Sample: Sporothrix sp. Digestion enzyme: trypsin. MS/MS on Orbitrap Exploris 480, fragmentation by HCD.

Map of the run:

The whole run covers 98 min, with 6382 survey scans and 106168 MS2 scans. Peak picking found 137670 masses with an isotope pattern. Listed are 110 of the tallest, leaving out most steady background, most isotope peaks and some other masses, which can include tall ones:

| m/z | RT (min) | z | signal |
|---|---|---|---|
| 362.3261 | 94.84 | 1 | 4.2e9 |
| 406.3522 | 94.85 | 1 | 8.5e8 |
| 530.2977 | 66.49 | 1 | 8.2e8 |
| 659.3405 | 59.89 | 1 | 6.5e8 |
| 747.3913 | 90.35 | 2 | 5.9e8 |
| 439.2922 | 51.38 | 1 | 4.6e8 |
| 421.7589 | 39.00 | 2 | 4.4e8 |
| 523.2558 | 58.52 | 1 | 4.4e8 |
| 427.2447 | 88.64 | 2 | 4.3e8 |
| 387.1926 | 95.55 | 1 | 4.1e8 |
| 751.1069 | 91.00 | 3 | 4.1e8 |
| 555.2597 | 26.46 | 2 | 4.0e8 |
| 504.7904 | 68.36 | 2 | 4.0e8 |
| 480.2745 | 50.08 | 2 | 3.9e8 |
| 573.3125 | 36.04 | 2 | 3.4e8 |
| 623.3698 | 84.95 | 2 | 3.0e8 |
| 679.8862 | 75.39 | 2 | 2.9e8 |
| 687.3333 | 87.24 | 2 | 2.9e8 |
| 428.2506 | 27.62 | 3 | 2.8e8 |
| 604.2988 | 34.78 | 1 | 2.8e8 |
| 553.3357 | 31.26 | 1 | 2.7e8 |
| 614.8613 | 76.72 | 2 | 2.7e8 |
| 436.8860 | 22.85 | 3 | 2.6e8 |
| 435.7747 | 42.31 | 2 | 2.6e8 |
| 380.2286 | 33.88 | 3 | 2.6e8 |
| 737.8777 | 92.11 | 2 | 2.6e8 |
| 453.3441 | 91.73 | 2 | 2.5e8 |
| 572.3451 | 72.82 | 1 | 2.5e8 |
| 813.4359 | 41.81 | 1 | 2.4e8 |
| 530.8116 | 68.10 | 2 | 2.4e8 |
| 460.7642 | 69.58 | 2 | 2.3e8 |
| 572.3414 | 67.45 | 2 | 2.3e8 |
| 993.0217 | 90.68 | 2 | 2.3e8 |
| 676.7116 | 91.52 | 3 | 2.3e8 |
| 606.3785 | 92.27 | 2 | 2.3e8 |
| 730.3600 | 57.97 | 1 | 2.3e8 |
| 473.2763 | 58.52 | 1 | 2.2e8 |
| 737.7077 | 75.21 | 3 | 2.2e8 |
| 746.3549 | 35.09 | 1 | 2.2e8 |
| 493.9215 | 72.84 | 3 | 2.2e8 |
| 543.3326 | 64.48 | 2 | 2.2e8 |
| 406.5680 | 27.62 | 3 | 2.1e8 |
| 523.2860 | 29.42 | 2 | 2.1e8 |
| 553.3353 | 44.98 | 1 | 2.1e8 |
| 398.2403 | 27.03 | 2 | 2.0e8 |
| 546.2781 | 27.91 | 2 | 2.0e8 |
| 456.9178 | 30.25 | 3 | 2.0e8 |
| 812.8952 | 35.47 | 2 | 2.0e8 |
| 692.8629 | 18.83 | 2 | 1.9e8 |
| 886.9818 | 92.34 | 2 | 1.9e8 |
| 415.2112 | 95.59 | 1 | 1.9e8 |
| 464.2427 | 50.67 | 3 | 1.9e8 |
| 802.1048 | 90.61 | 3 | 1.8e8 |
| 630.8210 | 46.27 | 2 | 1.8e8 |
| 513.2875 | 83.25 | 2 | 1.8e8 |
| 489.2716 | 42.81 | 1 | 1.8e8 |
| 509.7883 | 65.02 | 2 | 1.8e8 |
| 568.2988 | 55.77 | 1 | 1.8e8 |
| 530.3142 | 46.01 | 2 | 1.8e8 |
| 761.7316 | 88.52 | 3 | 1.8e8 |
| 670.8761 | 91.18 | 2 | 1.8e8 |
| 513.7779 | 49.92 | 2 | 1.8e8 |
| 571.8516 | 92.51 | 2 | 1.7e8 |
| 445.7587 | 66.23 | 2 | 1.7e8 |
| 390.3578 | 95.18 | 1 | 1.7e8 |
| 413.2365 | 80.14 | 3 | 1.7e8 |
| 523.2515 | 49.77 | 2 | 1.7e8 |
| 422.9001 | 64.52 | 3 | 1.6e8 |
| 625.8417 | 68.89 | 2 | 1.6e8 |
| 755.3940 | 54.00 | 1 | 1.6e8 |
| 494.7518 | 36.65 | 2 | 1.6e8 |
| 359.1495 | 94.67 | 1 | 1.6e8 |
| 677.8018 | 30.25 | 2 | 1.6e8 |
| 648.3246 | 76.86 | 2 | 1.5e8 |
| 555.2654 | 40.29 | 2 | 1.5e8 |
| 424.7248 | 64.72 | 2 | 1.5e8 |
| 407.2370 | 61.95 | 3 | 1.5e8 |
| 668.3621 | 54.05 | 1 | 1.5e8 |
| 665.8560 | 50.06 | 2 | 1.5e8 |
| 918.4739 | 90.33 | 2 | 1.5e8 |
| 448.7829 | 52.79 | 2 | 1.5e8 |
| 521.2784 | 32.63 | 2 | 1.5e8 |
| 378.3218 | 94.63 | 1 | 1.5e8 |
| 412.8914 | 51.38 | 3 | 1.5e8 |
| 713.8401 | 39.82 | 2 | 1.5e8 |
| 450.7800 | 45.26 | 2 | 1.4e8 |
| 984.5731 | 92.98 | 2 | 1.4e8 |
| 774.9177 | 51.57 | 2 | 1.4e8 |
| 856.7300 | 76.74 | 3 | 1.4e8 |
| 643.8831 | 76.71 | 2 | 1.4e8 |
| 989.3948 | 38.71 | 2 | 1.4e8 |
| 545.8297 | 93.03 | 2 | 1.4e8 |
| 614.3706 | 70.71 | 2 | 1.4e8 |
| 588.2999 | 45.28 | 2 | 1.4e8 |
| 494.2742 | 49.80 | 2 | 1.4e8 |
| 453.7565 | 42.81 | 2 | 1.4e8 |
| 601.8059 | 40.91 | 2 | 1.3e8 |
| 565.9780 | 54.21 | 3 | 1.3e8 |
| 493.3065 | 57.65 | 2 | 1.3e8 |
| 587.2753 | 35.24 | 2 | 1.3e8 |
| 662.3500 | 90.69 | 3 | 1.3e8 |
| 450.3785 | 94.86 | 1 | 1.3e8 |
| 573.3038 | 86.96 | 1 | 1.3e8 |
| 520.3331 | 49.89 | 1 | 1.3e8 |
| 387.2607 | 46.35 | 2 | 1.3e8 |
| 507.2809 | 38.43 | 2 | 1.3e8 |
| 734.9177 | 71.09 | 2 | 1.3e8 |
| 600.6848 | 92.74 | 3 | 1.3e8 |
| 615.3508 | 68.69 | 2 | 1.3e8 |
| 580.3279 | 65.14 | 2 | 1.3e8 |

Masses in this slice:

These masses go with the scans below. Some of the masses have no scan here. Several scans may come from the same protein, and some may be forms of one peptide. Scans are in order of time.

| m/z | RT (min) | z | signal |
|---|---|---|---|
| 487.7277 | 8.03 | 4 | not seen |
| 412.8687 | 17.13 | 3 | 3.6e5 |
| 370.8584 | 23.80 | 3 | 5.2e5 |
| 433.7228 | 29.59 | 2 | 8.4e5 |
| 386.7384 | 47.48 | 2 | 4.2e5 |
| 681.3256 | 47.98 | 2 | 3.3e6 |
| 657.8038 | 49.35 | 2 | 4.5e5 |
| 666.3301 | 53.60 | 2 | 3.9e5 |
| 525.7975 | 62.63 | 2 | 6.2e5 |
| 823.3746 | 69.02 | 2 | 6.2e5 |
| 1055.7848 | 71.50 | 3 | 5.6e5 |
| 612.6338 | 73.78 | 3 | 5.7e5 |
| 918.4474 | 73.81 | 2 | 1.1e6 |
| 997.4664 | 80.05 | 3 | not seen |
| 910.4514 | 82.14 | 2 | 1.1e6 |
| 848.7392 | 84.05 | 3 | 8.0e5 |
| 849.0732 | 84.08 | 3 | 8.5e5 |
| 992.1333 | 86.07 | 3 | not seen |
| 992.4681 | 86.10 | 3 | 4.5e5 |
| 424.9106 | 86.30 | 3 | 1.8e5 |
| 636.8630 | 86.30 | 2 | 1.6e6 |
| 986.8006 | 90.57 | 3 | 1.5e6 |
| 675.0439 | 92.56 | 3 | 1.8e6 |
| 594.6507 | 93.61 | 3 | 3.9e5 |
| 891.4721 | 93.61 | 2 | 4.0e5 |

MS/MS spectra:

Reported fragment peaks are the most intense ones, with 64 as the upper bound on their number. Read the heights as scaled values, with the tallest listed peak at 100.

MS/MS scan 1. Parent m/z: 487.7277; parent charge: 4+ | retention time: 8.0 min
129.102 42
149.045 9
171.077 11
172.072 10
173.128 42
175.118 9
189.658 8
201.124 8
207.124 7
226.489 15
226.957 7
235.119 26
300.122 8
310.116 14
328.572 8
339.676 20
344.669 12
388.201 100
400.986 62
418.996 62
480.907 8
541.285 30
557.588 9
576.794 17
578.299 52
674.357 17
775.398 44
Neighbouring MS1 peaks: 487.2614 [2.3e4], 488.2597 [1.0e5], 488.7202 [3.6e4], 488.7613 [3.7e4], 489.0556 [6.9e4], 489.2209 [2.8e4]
Candidate: no confident match

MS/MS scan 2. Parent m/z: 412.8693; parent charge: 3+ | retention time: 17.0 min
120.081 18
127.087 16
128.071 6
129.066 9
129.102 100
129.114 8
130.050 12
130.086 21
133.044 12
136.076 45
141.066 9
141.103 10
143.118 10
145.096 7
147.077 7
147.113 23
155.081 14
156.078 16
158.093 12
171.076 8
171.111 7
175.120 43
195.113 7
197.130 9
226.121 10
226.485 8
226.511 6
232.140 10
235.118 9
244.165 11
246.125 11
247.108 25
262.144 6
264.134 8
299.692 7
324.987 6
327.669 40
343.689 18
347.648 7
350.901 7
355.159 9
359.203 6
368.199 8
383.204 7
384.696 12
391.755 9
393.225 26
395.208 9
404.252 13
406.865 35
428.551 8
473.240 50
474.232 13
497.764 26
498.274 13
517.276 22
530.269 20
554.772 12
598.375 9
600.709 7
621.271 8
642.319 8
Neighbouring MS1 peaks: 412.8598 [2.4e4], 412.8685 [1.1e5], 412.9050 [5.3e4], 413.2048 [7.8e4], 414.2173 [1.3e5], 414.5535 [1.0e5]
Candidate: QYC[Carbamidomethyl]VRPNSGR (very high, 99%)
Interpreted peaks: 129.114 Imm-R; 133.044 Imm-C(cam); 136.076 Imm-Y; 158.093 y(1)-NH3; 175.120 y(1); 232.140 y(2); 264.134 a(2); 343.689 y(6)²⁺; 393.225 y(7)²⁺; 406.865 prec-H2O³⁺; 473.240 y(8)²⁺; 530.269 y(5); 554.772 y(9)²⁺

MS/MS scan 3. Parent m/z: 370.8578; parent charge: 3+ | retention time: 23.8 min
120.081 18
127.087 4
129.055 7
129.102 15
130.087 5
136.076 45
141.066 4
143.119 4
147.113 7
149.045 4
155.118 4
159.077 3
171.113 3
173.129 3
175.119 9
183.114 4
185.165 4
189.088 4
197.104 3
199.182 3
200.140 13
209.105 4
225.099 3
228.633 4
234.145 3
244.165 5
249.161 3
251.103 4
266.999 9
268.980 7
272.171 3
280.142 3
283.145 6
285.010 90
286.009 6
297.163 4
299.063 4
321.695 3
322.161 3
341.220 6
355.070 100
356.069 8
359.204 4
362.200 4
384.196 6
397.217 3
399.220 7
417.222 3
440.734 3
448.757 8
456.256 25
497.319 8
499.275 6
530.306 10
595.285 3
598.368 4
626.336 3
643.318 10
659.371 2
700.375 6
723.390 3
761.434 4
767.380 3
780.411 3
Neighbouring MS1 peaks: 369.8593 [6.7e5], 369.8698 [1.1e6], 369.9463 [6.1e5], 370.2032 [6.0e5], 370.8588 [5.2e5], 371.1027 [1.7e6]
Candidate: ADYYTPKPR (low, 60%)
Interpreted peaks: 136.076 Imm-Y; 159.077 a(2); 175.119 y(1); 249.161 y(4)²⁺; 272.171 y(2); 497.319 y(4); 598.368 y(5); 761.434 y(6)

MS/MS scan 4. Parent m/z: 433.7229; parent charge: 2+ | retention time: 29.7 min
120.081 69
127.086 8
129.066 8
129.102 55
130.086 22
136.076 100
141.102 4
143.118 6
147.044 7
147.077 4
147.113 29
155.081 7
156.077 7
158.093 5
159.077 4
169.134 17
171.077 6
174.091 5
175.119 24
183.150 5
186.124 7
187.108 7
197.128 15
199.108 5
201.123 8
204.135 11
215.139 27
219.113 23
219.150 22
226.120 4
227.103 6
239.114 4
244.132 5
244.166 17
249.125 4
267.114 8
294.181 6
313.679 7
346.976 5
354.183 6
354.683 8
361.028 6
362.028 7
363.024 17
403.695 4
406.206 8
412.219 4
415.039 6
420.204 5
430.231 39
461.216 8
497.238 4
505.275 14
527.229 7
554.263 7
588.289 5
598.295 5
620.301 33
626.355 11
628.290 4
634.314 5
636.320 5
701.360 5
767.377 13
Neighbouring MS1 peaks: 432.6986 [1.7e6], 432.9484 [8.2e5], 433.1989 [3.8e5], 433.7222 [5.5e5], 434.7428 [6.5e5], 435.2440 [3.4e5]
Candidate: VFDVSSGR (very high, 99%)
Interpreted peaks: 120.081 Imm-F; 158.093 y(1)-NH3; 175.119 y(1); 219.150 a(2); 244.132 y(5)-H2O²⁺; 406.206 y(4); 505.275 y(5); 620.301 y(6); 767.377 y(7)

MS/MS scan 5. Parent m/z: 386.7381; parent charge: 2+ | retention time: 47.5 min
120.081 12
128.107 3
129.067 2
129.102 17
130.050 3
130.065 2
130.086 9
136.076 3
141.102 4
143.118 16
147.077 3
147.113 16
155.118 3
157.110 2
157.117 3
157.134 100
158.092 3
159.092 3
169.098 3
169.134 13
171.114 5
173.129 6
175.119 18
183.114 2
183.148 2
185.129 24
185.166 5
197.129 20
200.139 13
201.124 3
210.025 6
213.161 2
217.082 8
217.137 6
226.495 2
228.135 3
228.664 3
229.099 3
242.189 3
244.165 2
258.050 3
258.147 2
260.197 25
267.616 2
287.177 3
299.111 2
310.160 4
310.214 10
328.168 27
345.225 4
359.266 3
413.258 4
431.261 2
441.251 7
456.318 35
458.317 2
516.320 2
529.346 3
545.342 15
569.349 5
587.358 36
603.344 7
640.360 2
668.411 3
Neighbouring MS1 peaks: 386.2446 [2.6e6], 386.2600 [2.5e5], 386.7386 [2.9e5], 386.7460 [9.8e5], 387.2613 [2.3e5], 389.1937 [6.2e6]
Candidate: no confident match

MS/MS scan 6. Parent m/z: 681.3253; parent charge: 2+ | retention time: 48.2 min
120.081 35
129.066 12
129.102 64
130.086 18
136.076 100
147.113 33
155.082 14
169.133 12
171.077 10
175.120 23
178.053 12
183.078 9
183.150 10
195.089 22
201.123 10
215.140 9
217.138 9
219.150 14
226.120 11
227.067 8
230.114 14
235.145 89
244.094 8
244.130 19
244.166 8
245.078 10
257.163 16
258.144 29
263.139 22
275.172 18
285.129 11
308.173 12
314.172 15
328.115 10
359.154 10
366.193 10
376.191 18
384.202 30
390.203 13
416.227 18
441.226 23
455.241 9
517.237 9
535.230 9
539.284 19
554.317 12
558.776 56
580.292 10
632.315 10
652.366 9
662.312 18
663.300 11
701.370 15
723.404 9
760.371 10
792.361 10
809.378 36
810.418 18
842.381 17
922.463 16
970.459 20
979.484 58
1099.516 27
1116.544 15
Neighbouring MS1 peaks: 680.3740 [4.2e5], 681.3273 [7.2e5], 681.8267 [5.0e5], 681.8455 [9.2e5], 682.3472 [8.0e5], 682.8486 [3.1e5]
Candidate: YVEC[Carbamidomethyl]SALTQYK (high, 85%) / YVEC[Carbamidomethyl]SALTYQK (very low, 15%)
Interpreted peaks, assuming the first: 129.102 y(1)-H2O; 130.086 y(1)-NH3; 136.076 Imm-Y; 147.113 y(1); 235.145 a(2); 263.139 b(2); 539.284 y(4); 652.366 y(5); 723.404 y(6); 970.459 y(8); 1099.516 y(9)
Likely also present: VFHGIFGSQDQK (2+), giving 275.172 y(2); 384.202 b(3); 441.226 b(4); 662.312 y(6); 809.378 y(7); 922.463 y(8); 979.484 y(9); 1116.544 y(10)

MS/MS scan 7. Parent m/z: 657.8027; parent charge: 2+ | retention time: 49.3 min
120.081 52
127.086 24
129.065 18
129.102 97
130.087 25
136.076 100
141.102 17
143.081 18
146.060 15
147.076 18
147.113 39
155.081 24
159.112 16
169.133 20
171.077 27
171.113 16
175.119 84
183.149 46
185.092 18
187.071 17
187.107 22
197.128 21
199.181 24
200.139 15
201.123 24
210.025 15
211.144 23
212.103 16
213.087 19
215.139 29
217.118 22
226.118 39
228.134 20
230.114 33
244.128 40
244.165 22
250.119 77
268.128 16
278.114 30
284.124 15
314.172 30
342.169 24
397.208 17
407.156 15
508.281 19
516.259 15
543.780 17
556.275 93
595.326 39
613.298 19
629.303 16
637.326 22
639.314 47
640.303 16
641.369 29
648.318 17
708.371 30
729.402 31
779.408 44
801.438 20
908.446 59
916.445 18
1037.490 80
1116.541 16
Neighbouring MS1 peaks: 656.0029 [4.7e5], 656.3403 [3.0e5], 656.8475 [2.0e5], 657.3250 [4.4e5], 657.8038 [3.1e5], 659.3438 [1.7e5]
Candidate: NYEEAAEVYAR (very high, 99%)
Interpreted peaks: 136.076 Imm-Y; 175.119 y(1); 250.119 a(2); 278.114 b(2); 407.156 b(3); 637.326 y(5); 708.371 y(6); 779.408 y(7); 908.446 y(8); 1037.490 y(9)

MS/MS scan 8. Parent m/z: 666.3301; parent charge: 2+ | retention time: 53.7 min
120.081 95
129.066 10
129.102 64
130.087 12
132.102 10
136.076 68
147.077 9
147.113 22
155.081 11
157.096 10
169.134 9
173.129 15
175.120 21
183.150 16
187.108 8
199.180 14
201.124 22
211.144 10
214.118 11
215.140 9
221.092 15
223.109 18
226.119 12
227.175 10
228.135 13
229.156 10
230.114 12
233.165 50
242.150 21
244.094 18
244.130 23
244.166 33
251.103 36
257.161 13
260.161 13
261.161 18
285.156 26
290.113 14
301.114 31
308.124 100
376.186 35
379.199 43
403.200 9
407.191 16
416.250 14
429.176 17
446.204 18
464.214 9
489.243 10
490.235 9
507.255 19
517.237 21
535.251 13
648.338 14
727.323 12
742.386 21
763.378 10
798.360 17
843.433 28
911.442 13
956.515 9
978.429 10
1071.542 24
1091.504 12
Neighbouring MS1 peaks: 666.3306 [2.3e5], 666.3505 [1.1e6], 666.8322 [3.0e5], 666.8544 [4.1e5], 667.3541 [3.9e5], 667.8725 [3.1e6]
Candidate: YGSILASASYDGK (very high, 99%)
Interpreted peaks: 129.102 y(1)-H2O; 130.087 y(1)-NH3; 136.076 Imm-Y; 147.113 y(1); 187.108 y(2)-NH3; 221.092 b(2); 230.114 int. ASA; 290.113 b(3)-H2O; 308.124 b(3); 403.200 b(4)-H2O; 464.214 y(4)-H2O; 727.323 y(7); 798.360 y(8); 911.442 y(9)

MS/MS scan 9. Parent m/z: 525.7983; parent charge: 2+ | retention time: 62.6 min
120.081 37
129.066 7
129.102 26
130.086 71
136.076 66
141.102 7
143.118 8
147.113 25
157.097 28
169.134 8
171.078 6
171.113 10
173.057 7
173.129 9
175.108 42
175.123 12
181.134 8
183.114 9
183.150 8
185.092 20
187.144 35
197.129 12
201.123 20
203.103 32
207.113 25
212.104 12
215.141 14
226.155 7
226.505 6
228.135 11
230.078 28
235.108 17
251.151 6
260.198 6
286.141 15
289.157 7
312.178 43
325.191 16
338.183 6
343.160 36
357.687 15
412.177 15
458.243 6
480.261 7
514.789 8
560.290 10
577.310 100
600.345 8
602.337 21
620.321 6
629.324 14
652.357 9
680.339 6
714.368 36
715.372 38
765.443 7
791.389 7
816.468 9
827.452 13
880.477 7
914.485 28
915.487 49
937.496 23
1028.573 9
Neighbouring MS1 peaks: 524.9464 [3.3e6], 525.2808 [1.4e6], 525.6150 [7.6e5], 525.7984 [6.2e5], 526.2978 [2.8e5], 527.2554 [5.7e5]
Candidate: LGDIQTYLK (very high, 99%)
Interpreted peaks: 129.102 y(1)-H2O; 130.086 y(1)-NH3; 136.076 Imm-Y; 143.118 a(2); 147.113 y(1); 171.113 b(2); 260.198 y(2); 286.141 b(3); 652.357 y(5); 765.443 y(6); 791.389 b(7); 880.477 y(7); 937.496 y(8)

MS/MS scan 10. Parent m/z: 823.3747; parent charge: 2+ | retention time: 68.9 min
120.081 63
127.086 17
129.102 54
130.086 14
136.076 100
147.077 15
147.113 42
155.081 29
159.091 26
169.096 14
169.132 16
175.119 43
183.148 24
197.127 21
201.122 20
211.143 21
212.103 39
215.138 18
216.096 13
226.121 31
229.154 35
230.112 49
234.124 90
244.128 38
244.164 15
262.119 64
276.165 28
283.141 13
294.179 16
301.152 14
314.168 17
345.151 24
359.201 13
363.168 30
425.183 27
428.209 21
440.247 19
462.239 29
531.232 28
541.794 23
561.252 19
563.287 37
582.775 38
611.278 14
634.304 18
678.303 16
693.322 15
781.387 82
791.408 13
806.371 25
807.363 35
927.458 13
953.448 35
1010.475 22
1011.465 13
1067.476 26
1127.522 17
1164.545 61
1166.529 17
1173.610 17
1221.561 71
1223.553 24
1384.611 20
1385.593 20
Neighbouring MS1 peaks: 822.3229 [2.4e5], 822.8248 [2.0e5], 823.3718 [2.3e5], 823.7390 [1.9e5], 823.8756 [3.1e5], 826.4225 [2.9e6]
Candidate: NFYGPGGPYENFAGR (very high, 99%)
Interpreted peaks: 120.081 Imm-F; 136.076 Imm-Y; 175.119 y(1); 212.103 int. GPG; 234.124 a(2); 262.119 b(2); 425.183 b(3); 561.252 b(5)-H2O; 582.775 y(11)²⁺; 611.278 y(12)²⁺; 693.322 y(6); 953.448 y(8); 1010.475 y(9); 1067.476 y(10); 1164.545 y(11); 1221.561 y(12); 1384.611 y(13)

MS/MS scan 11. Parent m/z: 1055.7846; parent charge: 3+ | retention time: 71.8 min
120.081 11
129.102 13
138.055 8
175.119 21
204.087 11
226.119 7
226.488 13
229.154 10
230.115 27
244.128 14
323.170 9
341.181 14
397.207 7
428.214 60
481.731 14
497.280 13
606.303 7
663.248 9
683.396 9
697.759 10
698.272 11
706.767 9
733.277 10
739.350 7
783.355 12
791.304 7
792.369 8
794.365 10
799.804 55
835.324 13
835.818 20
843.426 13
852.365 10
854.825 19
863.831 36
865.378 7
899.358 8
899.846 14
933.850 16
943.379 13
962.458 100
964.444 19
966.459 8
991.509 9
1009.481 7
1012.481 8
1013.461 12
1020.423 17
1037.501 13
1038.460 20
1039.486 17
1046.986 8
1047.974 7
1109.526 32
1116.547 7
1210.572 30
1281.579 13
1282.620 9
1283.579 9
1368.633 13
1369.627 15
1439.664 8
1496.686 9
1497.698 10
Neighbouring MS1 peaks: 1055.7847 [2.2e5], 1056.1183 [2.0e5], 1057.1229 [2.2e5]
Candidate: [Acetyl]-ADDSQHEHTFDSADAGASATFPMQC[Carbamidomethyl]SALR (high, 90%)
Interpreted peaks: 120.081 Imm-F; 175.119 y(1); 230.115 int. ASA; 481.731 y(8)²⁺; 606.303 y(5); 663.248 b(11)²⁺; 697.759 b(12)-H2O²⁺; 706.767 b(12)²⁺; 733.277 b(13)-H2O²⁺; 799.804 b(14)²⁺; 835.324 b(15)²⁺; 854.825 b(16)-H2O²⁺; 863.831 b(16)²⁺; 899.358 b(17)²⁺; 933.850 b(18)-H2O²⁺; 962.458 y(8); 1109.526 y(9); 1210.572 y(10); 1368.633 y(12); 1369.627 y(12) iso1; 1439.664 y(13); 1496.686 y(14); 1497.698 y(14) iso1

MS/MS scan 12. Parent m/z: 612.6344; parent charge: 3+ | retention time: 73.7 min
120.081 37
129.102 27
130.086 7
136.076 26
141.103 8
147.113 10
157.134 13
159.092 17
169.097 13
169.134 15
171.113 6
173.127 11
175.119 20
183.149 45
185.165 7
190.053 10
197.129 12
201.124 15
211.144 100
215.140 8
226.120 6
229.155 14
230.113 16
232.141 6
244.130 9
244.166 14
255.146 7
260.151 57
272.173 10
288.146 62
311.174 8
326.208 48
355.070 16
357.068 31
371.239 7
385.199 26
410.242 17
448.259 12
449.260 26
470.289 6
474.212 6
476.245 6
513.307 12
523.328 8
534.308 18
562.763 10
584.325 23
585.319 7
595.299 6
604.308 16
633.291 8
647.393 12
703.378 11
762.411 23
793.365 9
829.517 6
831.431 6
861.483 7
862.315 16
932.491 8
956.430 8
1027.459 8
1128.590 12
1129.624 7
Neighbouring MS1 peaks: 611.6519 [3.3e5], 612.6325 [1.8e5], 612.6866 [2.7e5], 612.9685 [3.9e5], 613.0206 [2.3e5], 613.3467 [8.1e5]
Candidate: [Acetyl]-M[Oxidation]ENDKGEIVDLYVPR (high, 90%)
Interpreted peaks: 136.076 Imm-Y; 175.119 y(1); 190.053 b(1); 255.146 y(2)-NH3; 272.173 y(2); 371.239 y(3); 534.308 y(4); 647.393 y(5); 762.411 y(6); 861.483 y(7); 862.315 b(7)

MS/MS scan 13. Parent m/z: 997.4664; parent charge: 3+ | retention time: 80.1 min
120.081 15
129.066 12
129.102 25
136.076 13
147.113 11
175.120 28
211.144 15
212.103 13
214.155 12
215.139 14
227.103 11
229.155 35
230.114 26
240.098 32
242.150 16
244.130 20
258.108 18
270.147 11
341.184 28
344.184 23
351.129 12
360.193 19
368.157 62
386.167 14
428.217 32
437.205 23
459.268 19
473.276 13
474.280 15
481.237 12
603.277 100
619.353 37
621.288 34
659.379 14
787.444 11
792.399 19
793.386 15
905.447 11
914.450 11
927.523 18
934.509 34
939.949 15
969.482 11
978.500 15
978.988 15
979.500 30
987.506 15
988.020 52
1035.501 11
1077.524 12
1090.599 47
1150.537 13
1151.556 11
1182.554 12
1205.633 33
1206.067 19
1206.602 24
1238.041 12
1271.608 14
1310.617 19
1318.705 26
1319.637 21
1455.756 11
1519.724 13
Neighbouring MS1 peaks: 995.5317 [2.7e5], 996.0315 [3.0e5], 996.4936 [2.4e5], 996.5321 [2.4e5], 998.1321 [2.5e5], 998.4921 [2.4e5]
Candidate: EQQLQM[Oxidation]M[Oxidation]NEQDQHLDGVFQTVGNLR (very high, 99%)
Interpreted peaks: 120.081 Imm-F; 175.120 y(1); 230.114 a(2); 240.098 b(2)-H2O; 258.108 b(2); 368.157 b(3)-H2O; 386.167 b(3); 459.268 y(4); 481.237 b(4)-H2O; 659.379 y(6); 787.444 y(7); 905.447 y(16)-NH3²⁺; 934.509 y(8); 969.482 y(17)-H2O²⁺; 978.500 y(17)²⁺; 1035.501 y(18)²⁺; 1090.599 y(10); 1150.537 y(20)-CH4SO²⁺; 1182.554 y(20)²⁺; 1205.633 y(11); 1238.041 y(21)-NH3²⁺; 1318.705 y(12); 1455.756 y(13)

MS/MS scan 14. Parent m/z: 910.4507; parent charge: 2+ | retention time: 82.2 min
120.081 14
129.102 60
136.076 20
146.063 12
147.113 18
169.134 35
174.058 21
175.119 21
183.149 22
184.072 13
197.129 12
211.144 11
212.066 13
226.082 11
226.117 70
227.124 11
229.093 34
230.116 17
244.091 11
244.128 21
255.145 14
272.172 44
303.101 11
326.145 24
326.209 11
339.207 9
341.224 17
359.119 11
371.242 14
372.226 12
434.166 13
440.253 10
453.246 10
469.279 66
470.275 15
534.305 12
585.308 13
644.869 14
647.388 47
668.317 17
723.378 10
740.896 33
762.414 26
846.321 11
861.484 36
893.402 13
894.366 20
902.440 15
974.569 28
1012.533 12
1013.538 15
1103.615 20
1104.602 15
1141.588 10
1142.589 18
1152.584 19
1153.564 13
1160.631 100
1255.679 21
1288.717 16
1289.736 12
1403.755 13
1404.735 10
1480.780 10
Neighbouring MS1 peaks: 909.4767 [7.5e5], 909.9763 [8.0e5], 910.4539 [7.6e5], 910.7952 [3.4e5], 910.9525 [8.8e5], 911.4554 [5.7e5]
Against scan 12, the neutral mass is about 15.99 Da lighter. Shared peaks include that scan's y(1), y(2), y(3), y(4), y(5), y(6) and y(7). Moved by the same mass: scan 12's b(1) to 174.058.
Candidate: [Acetyl]-MENDKGEIVDLYVPR (very high, 99%)
Interpreted peaks: 136.076 Imm-Y; 146.063 a(1); 174.058 b(1); 175.119 y(1); 255.145 y(2)-NH3; 272.172 y(2); 303.101 b(2); 359.119 int. END; 371.242 y(3); 534.305 y(4); 644.869 y(11)²⁺; 647.388 y(5); 762.414 y(6); 861.484 y(7); 974.569 y(8); 1103.615 y(9); 1160.631 y(10); 1288.717 y(11); 1403.755 y(12)

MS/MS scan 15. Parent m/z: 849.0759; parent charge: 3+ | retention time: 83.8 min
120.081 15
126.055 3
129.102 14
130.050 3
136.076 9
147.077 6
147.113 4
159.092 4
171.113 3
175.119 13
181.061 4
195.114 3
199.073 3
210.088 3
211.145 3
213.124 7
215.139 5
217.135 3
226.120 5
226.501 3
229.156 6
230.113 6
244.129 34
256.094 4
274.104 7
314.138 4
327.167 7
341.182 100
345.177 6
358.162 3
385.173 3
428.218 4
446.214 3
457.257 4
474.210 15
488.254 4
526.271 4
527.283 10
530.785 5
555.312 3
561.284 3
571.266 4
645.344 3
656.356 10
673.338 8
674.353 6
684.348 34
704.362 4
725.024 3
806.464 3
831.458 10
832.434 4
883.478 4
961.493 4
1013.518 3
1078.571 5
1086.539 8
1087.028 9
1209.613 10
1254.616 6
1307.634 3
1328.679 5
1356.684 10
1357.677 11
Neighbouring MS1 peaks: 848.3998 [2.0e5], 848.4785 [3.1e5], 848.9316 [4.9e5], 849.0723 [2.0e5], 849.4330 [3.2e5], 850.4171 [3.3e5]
Candidate: ESGVPTDAYFAVEEIKDDGTTTAK as its M+1 isotope (low, 60%)
Interpreted peaks: 120.081 Imm-F; 129.102 y(1)-H2O; 136.076 Imm-Y; 147.113 y(1); 199.073 b(2)-H2O; 256.094 b(3)-H2O; 274.104 b(3); 561.284 y(6)-NH3; 1307.634 y(12)

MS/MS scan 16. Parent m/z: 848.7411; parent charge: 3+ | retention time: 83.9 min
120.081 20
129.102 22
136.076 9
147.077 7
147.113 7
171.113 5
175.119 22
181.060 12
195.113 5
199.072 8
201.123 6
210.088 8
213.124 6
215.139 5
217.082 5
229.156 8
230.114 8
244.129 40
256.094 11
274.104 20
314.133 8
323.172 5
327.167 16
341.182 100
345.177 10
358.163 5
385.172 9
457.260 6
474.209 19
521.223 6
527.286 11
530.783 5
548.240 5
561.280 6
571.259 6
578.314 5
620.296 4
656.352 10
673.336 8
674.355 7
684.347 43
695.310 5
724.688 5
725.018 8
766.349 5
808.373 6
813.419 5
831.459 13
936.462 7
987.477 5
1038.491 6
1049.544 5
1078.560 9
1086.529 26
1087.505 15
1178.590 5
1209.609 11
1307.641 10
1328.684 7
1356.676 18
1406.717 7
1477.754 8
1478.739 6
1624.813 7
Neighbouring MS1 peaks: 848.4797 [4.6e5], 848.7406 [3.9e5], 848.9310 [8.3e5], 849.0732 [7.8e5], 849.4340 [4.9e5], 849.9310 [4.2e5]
Candidate: ESGVPTDAYFAVEEIKDDGTTTAK (very high, 99%)
Interpreted peaks: 120.081 Imm-F; 129.102 y(1)-H2O; 136.076 Imm-Y; 147.113 y(1); 199.072 b(2)-H2O; 201.123 y(2)-NH3; 217.082 b(2); 244.129 int. SGV; 256.094 b(3)-H2O; 274.104 b(3); 314.133 int. PTD; 341.182 int. SGVP; 358.163 int. VEE; 385.172 int. PTDA; 548.240 int. PTDAY; 561.280 y(6)-NH3; 578.314 y(6); 695.310 int. PTDAYF; 808.373 y(8); 936.462 y(9); 987.477 y(18)²⁺; 1049.544 y(10); 1086.529 y(20)²⁺; 1178.590 y(11); 1307.641 y(12); 1406.717 y(13); 1477.754 y(14); 1624.813 y(15)

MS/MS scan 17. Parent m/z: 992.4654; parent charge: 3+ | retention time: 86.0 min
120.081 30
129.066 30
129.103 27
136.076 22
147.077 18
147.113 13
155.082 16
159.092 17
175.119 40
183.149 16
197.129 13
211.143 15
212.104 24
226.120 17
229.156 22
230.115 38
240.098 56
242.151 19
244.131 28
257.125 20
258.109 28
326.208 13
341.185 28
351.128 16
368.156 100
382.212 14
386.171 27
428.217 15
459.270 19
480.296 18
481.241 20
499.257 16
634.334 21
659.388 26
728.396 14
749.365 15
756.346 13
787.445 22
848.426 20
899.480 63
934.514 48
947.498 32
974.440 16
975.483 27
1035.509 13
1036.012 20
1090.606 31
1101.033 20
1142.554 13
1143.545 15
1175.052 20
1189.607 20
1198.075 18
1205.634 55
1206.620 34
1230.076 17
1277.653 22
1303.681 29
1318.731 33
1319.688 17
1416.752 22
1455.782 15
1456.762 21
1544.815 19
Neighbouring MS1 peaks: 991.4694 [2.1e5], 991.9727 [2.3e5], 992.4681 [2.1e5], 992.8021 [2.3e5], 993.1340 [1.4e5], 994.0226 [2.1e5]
Candidate: EQQLQM[Oxidation]MNEQDQHLDGVFQTVGNLR as its M+1 isotope (high, 90%)
Interpreted peaks: 120.081 Imm-F; 175.119 y(1); 230.115 a(2); 240.098 b(2)-H2O; 242.151 int. QL; 257.125 int. QQ; 258.109 b(2); 368.156 b(3)-H2O; 386.171 b(3); 459.270 y(4); 481.241 b(4)-H2O; 499.257 b(4); 659.388 y(6); 728.396 y(13)²⁺; 756.346 b(6)-H2O; 787.445 y(7); 934.514 y(8); 1035.509 y(18)²⁺; 1036.012 y(18)²⁺ iso1; 1090.606 y(10); 1101.033 y(19)²⁺; 1205.634 y(11); 1230.076 y(21)-NH3²⁺; 1318.731 y(12); 1455.782 y(13)

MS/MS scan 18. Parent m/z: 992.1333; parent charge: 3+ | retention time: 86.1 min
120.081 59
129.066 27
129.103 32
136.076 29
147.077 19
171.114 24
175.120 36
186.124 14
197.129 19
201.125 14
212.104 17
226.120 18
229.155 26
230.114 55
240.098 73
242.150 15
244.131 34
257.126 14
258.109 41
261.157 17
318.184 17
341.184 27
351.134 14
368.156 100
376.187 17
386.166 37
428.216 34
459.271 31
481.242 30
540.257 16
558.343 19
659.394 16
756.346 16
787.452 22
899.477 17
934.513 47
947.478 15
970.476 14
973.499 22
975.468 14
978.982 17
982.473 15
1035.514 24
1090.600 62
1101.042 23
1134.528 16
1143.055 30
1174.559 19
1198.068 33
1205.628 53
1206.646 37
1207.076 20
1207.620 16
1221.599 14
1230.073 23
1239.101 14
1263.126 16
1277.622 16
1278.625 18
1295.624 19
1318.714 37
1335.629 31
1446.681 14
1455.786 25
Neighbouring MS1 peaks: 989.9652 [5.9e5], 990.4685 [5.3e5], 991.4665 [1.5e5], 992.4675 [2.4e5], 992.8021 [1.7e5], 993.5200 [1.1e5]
Compared with scan 13, this peptide measures about 16.00 Da lighter. Shared peaks include scan 13's y(6), y(7), y(8), y(10), y(11), y(12), y(13) and y(18)²⁺. Moved by the same mass, divided by the ion's charge: scan 13's y(20)²⁺ to 1174.559.
Candidate: EQQLQM[Oxidation]MNEQDQHLDGVFQTVGNLR (high, 95%)
Interpreted peaks: 120.081 Imm-F; 175.120 y(1); 201.125 int. TV; 230.114 a(2); 240.098 b(2)-H2O; 242.150 int. QL; 257.126 int. QQ; 258.109 b(2); 368.156 b(3)-H2O; 386.166 b(3); 459.271 y(4); 481.242 b(4)-H2O; 558.343 y(5); 659.394 y(6); 756.346 b(6)-H2O; 787.452 y(7); 934.513 y(8); 1035.514 y(18)²⁺; 1090.600 y(10); 1101.042 y(19)²⁺; 1174.559 y(20)²⁺; 1205.628 y(11); 1230.073 y(21)-NH3²⁺; 1318.714 y(12); 1455.786 y(13)

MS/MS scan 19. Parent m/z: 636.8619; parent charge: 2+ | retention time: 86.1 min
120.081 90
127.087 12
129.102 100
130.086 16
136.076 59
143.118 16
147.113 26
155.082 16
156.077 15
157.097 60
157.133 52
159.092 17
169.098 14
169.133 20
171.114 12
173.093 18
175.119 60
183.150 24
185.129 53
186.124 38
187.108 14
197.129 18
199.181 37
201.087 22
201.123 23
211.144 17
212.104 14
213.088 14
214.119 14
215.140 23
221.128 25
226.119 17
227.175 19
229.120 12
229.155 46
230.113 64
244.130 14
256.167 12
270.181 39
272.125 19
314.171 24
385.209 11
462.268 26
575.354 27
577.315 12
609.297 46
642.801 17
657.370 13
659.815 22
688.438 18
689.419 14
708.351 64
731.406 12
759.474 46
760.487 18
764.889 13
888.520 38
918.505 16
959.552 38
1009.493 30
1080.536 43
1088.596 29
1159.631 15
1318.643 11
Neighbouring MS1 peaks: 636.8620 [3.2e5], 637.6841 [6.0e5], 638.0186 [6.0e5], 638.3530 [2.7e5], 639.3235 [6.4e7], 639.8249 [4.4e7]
Candidate: LAEAEALISSLR (very high, 99%)
Interpreted peaks: 157.133 a(2); 175.119 y(1); 185.129 b(2); 272.125 int. AEA; 314.171 b(3); 385.209 b(4); 462.268 y(4); 575.354 y(5); 688.438 y(6); 759.474 y(7); 888.520 y(8); 959.552 y(9); 1088.596 y(10); 1159.631 y(11)

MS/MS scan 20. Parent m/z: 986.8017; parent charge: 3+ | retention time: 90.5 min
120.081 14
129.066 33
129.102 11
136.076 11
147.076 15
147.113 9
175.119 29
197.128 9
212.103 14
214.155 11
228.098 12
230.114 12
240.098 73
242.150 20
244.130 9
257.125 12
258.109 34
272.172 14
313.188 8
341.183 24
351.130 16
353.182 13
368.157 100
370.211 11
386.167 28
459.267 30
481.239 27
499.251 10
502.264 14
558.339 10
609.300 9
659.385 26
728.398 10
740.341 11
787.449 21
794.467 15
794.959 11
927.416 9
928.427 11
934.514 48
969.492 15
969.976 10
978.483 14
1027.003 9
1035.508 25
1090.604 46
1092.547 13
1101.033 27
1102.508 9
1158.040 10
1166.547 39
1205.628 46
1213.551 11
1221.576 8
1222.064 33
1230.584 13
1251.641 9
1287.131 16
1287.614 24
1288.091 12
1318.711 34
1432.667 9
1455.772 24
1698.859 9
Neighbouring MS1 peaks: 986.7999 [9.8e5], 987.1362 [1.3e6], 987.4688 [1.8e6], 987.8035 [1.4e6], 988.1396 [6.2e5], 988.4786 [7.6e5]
Compared with scan 18, this peptide measures about 15.99 Da lighter. The peaks in common include that scan's y(7), y(8), y(10), y(11), y(12), y(13), y(18)²⁺ and y(19)²⁺. Shifted by that mass, divided by the ion's charge: that scan's y(20)²⁺ to 1166.547.
Candidate: EQQLQMMNEQDQHLDGVFQTVGNLR (very high, 99%)
Interpreted peaks: 120.081 Imm-F; 175.119 y(1); 214.155 int. QL-CO; 230.114 a(2); 240.098 b(2)-H2O; 242.150 int. QL; 257.125 int. QQ; 258.109 b(2); 368.157 b(3)-H2O; 370.211 int. QQL; 386.167 b(3); 459.267 y(4); 481.239 b(4)-H2O; 499.251 b(4); 558.339 y(5); 609.300 b(5)-H2O; 659.385 y(6); 728.398 y(13)²⁺; 740.341 b(6)-H2O; 787.449 y(7); 934.514 y(8); 969.492 y(17)-H2O²⁺; 969.976 y(17)-NH3²⁺; 978.483 y(17)²⁺; 1027.003 y(18)-NH3²⁺; 1035.508 y(18)²⁺; 1090.604 y(10); 1101.033 y(19)²⁺; 1158.040 y(20)-NH3²⁺; 1166.547 y(20)²⁺; 1205.628 y(11); 1221.576 y(21)-H2O²⁺; 1222.064 y(21)-NH3²⁺; 1230.584 y(21)²⁺; 1287.131 y(22)²⁺; 1318.711 y(12); 1455.772 y(13); 1698.859 y(15)

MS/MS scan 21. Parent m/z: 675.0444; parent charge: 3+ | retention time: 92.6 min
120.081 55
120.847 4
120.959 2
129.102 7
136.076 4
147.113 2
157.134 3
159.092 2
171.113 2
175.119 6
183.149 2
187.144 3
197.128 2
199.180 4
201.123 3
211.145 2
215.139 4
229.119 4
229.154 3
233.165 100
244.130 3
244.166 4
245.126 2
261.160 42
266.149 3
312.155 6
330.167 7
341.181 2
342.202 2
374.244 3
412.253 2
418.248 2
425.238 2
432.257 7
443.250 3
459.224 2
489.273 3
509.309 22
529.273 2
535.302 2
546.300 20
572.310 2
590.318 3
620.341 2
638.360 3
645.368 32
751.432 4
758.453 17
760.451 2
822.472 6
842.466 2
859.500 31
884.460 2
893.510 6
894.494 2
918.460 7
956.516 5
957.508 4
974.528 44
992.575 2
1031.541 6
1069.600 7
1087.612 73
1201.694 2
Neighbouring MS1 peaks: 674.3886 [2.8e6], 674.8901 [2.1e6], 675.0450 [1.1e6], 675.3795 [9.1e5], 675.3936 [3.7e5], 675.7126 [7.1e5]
Candidate: LKDVFDEAIVAALEPPAPK (very high, 98%)
Interpreted peaks: 120.081 Imm-F; 129.102 y(1)-H2O; 147.113 y(1); 244.166 y(2); 412.253 y(4); 509.309 y(5); 620.341 y(6)-H2O; 638.360 y(6); 751.432 y(7); 822.472 y(8); 893.510 y(9); 918.460 b(8); 992.575 y(10); 1031.541 b(9)

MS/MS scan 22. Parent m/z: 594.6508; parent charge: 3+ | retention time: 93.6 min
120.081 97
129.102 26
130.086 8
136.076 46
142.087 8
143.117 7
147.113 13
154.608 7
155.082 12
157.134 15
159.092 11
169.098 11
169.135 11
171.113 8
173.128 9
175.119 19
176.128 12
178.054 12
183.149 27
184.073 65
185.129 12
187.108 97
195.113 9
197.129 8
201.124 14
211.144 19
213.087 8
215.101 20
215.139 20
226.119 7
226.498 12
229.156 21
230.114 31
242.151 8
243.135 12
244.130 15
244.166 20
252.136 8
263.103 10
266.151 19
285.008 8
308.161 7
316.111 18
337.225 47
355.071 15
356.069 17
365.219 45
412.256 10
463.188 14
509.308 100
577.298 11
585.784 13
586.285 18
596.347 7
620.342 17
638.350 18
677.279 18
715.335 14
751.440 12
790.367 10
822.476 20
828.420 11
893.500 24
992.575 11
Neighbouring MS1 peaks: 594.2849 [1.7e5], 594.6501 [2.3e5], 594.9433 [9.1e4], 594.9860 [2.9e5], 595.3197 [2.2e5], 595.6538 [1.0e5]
Relative to scan 21, the neutral mass is about 241.18 Da lighter. Recurring here: that scan's y(2), y(4), y(5), y(6), y(7), y(8), y(9) and y(10). Shifted by that mass: that scan's b(8) to 677.279 (b(6) here), b(9) to 790.367 (b(7) here).
Candidate: DVFDEAIVAALEPPAPK (very high, 99%)
Interpreted peaks: 120.081 Imm-F; 129.102 y(1)-H2O; 130.086 y(1)-NH3; 147.113 y(1); 187.108 a(2); 215.101 b(2); 242.151 int. VAA; 244.166 y(2); 266.151 int. PPA; 412.256 y(4); 509.308 y(5); 620.342 y(6)-H2O; 638.350 y(6); 677.279 b(6); 751.440 y(7); 790.367 b(7); 822.476 y(8); 893.500 y(9); 992.575 y(10)

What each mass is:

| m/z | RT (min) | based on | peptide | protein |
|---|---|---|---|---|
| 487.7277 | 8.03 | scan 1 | unassigned | - |
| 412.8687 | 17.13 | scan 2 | QYC[Carbamidomethyl]VRPNSGR | SCS2 |
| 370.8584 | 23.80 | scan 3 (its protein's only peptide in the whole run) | ADYYTPKPR (uncertain) | RING-type domain-containing protein (A0ABP0AR02), if the peptide is right (rests on one peptide) |
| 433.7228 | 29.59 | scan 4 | VFDVSSGR | DAP1 |
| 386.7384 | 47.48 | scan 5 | unassigned | - |
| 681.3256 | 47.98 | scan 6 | YVEC[Carbamidomethyl]SALTQYK | cdc42 |
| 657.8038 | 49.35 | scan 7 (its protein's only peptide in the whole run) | NYEEAAEVYAR | Tetratricopeptide SHNi-TPR domain-containing protein (A0ABP0BQG7) (rests on one peptide) |
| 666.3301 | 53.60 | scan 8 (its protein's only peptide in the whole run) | YGSILASASYDGK | SEC13 (rests on one peptide) |
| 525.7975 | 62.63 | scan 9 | LGDIQTYLK | RPN8 |
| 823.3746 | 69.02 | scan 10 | NFYGPGGPYENFAGR | DAP1 |
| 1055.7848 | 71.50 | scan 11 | [Acetyl]-ADDSQHEHTFDSADAGASATFPMQC[Carbamidomethyl]SALR | ANB1 |
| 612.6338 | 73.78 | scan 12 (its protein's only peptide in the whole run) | [Acetyl]-M[Oxidation]ENDKGEIVDLYVPR | RPS21 (rests on one peptide) |
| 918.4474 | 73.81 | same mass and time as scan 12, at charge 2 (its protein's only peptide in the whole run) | [Acetyl]-M[Oxidation]ENDKGEIVDLYVPR | RPS21 (rests on one peptide) |
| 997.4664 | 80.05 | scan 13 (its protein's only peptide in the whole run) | EQQLQM[Oxidation]M[Oxidation]NEQDQHLDGVFQTVGNLR | t-SNARE coiled-coil homology domain-containing protein (A0ABP0DGM1) (rests on one peptide) |
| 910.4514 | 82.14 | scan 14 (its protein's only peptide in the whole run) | [Acetyl]-MENDKGEIVDLYVPR | RPS21 (rests on one peptide) |
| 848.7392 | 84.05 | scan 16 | ESGVPTDAYFAVEEIKDDGTTTAK | RPN8 |
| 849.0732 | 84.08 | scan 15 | ESGVPTDAYFAVEEIKDDGTTTAK as its M+1 isotope (uncertain) | RPN8, if the peptide is right |
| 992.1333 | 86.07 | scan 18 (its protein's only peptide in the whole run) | EQQLQM[Oxidation]MNEQDQHLDGVFQTVGNLR | t-SNARE coiled-coil homology domain-containing protein (A0ABP0DGM1) (rests on one peptide) |
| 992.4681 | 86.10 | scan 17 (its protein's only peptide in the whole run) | EQQLQM[Oxidation]MNEQDQHLDGVFQTVGNLR as its M+1 isotope | t-SNARE coiled-coil homology domain-containing protein (A0ABP0DGM1) (rests on one peptide) |
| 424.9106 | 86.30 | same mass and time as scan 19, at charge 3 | LAEAEALISSLR | SCS2 |
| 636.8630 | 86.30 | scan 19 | LAEAEALISSLR | SCS2 |
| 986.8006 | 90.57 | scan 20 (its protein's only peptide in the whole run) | EQQLQMMNEQDQHLDGVFQTVGNLR | t-SNARE coiled-coil homology domain-containing protein (A0ABP0DGM1) (rests on one peptide) |
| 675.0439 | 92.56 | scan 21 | LKDVFDEAIVAALEPPAPK | cdc42 |
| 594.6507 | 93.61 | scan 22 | DVFDEAIVAALEPPAPK | cdc42 |
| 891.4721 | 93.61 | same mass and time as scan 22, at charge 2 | DVFDEAIVAALEPPAPK | cdc42 |

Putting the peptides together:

- Scans 2 and 19: 2 peptides of Phosphatidylinositol-binding protein scs2 (SCS2, A0ABP0DUM1, Sporothrix epigloea). These scans cover residues 45-54 and 226-237 of its 345 residues.
- Scans 4 and 10: 2 peptides of Dihydrodipicolinate synthase (DAP1, A0ABP0BMB1, Sporothrix eucalyptigena). These scans cover residues 89-111 of its 180 residues.
- Scans 6, 21 and 22: 3 peptides of GTPase Cdc42 (cdc42, A0ABP0C0D9, Sporothrix eucalyptigena). These scans cover residues 156-185 of its 194 residues.
- Scans 9 and 16: 2 peptides of Proteasome regulatory particle subunit (RPN8, A0ABP0CCW1, Sporothrix eucalyptigena). These scans cover residues 138-161 and 213-221 of its 367 residues. Scan 15 may belong here too.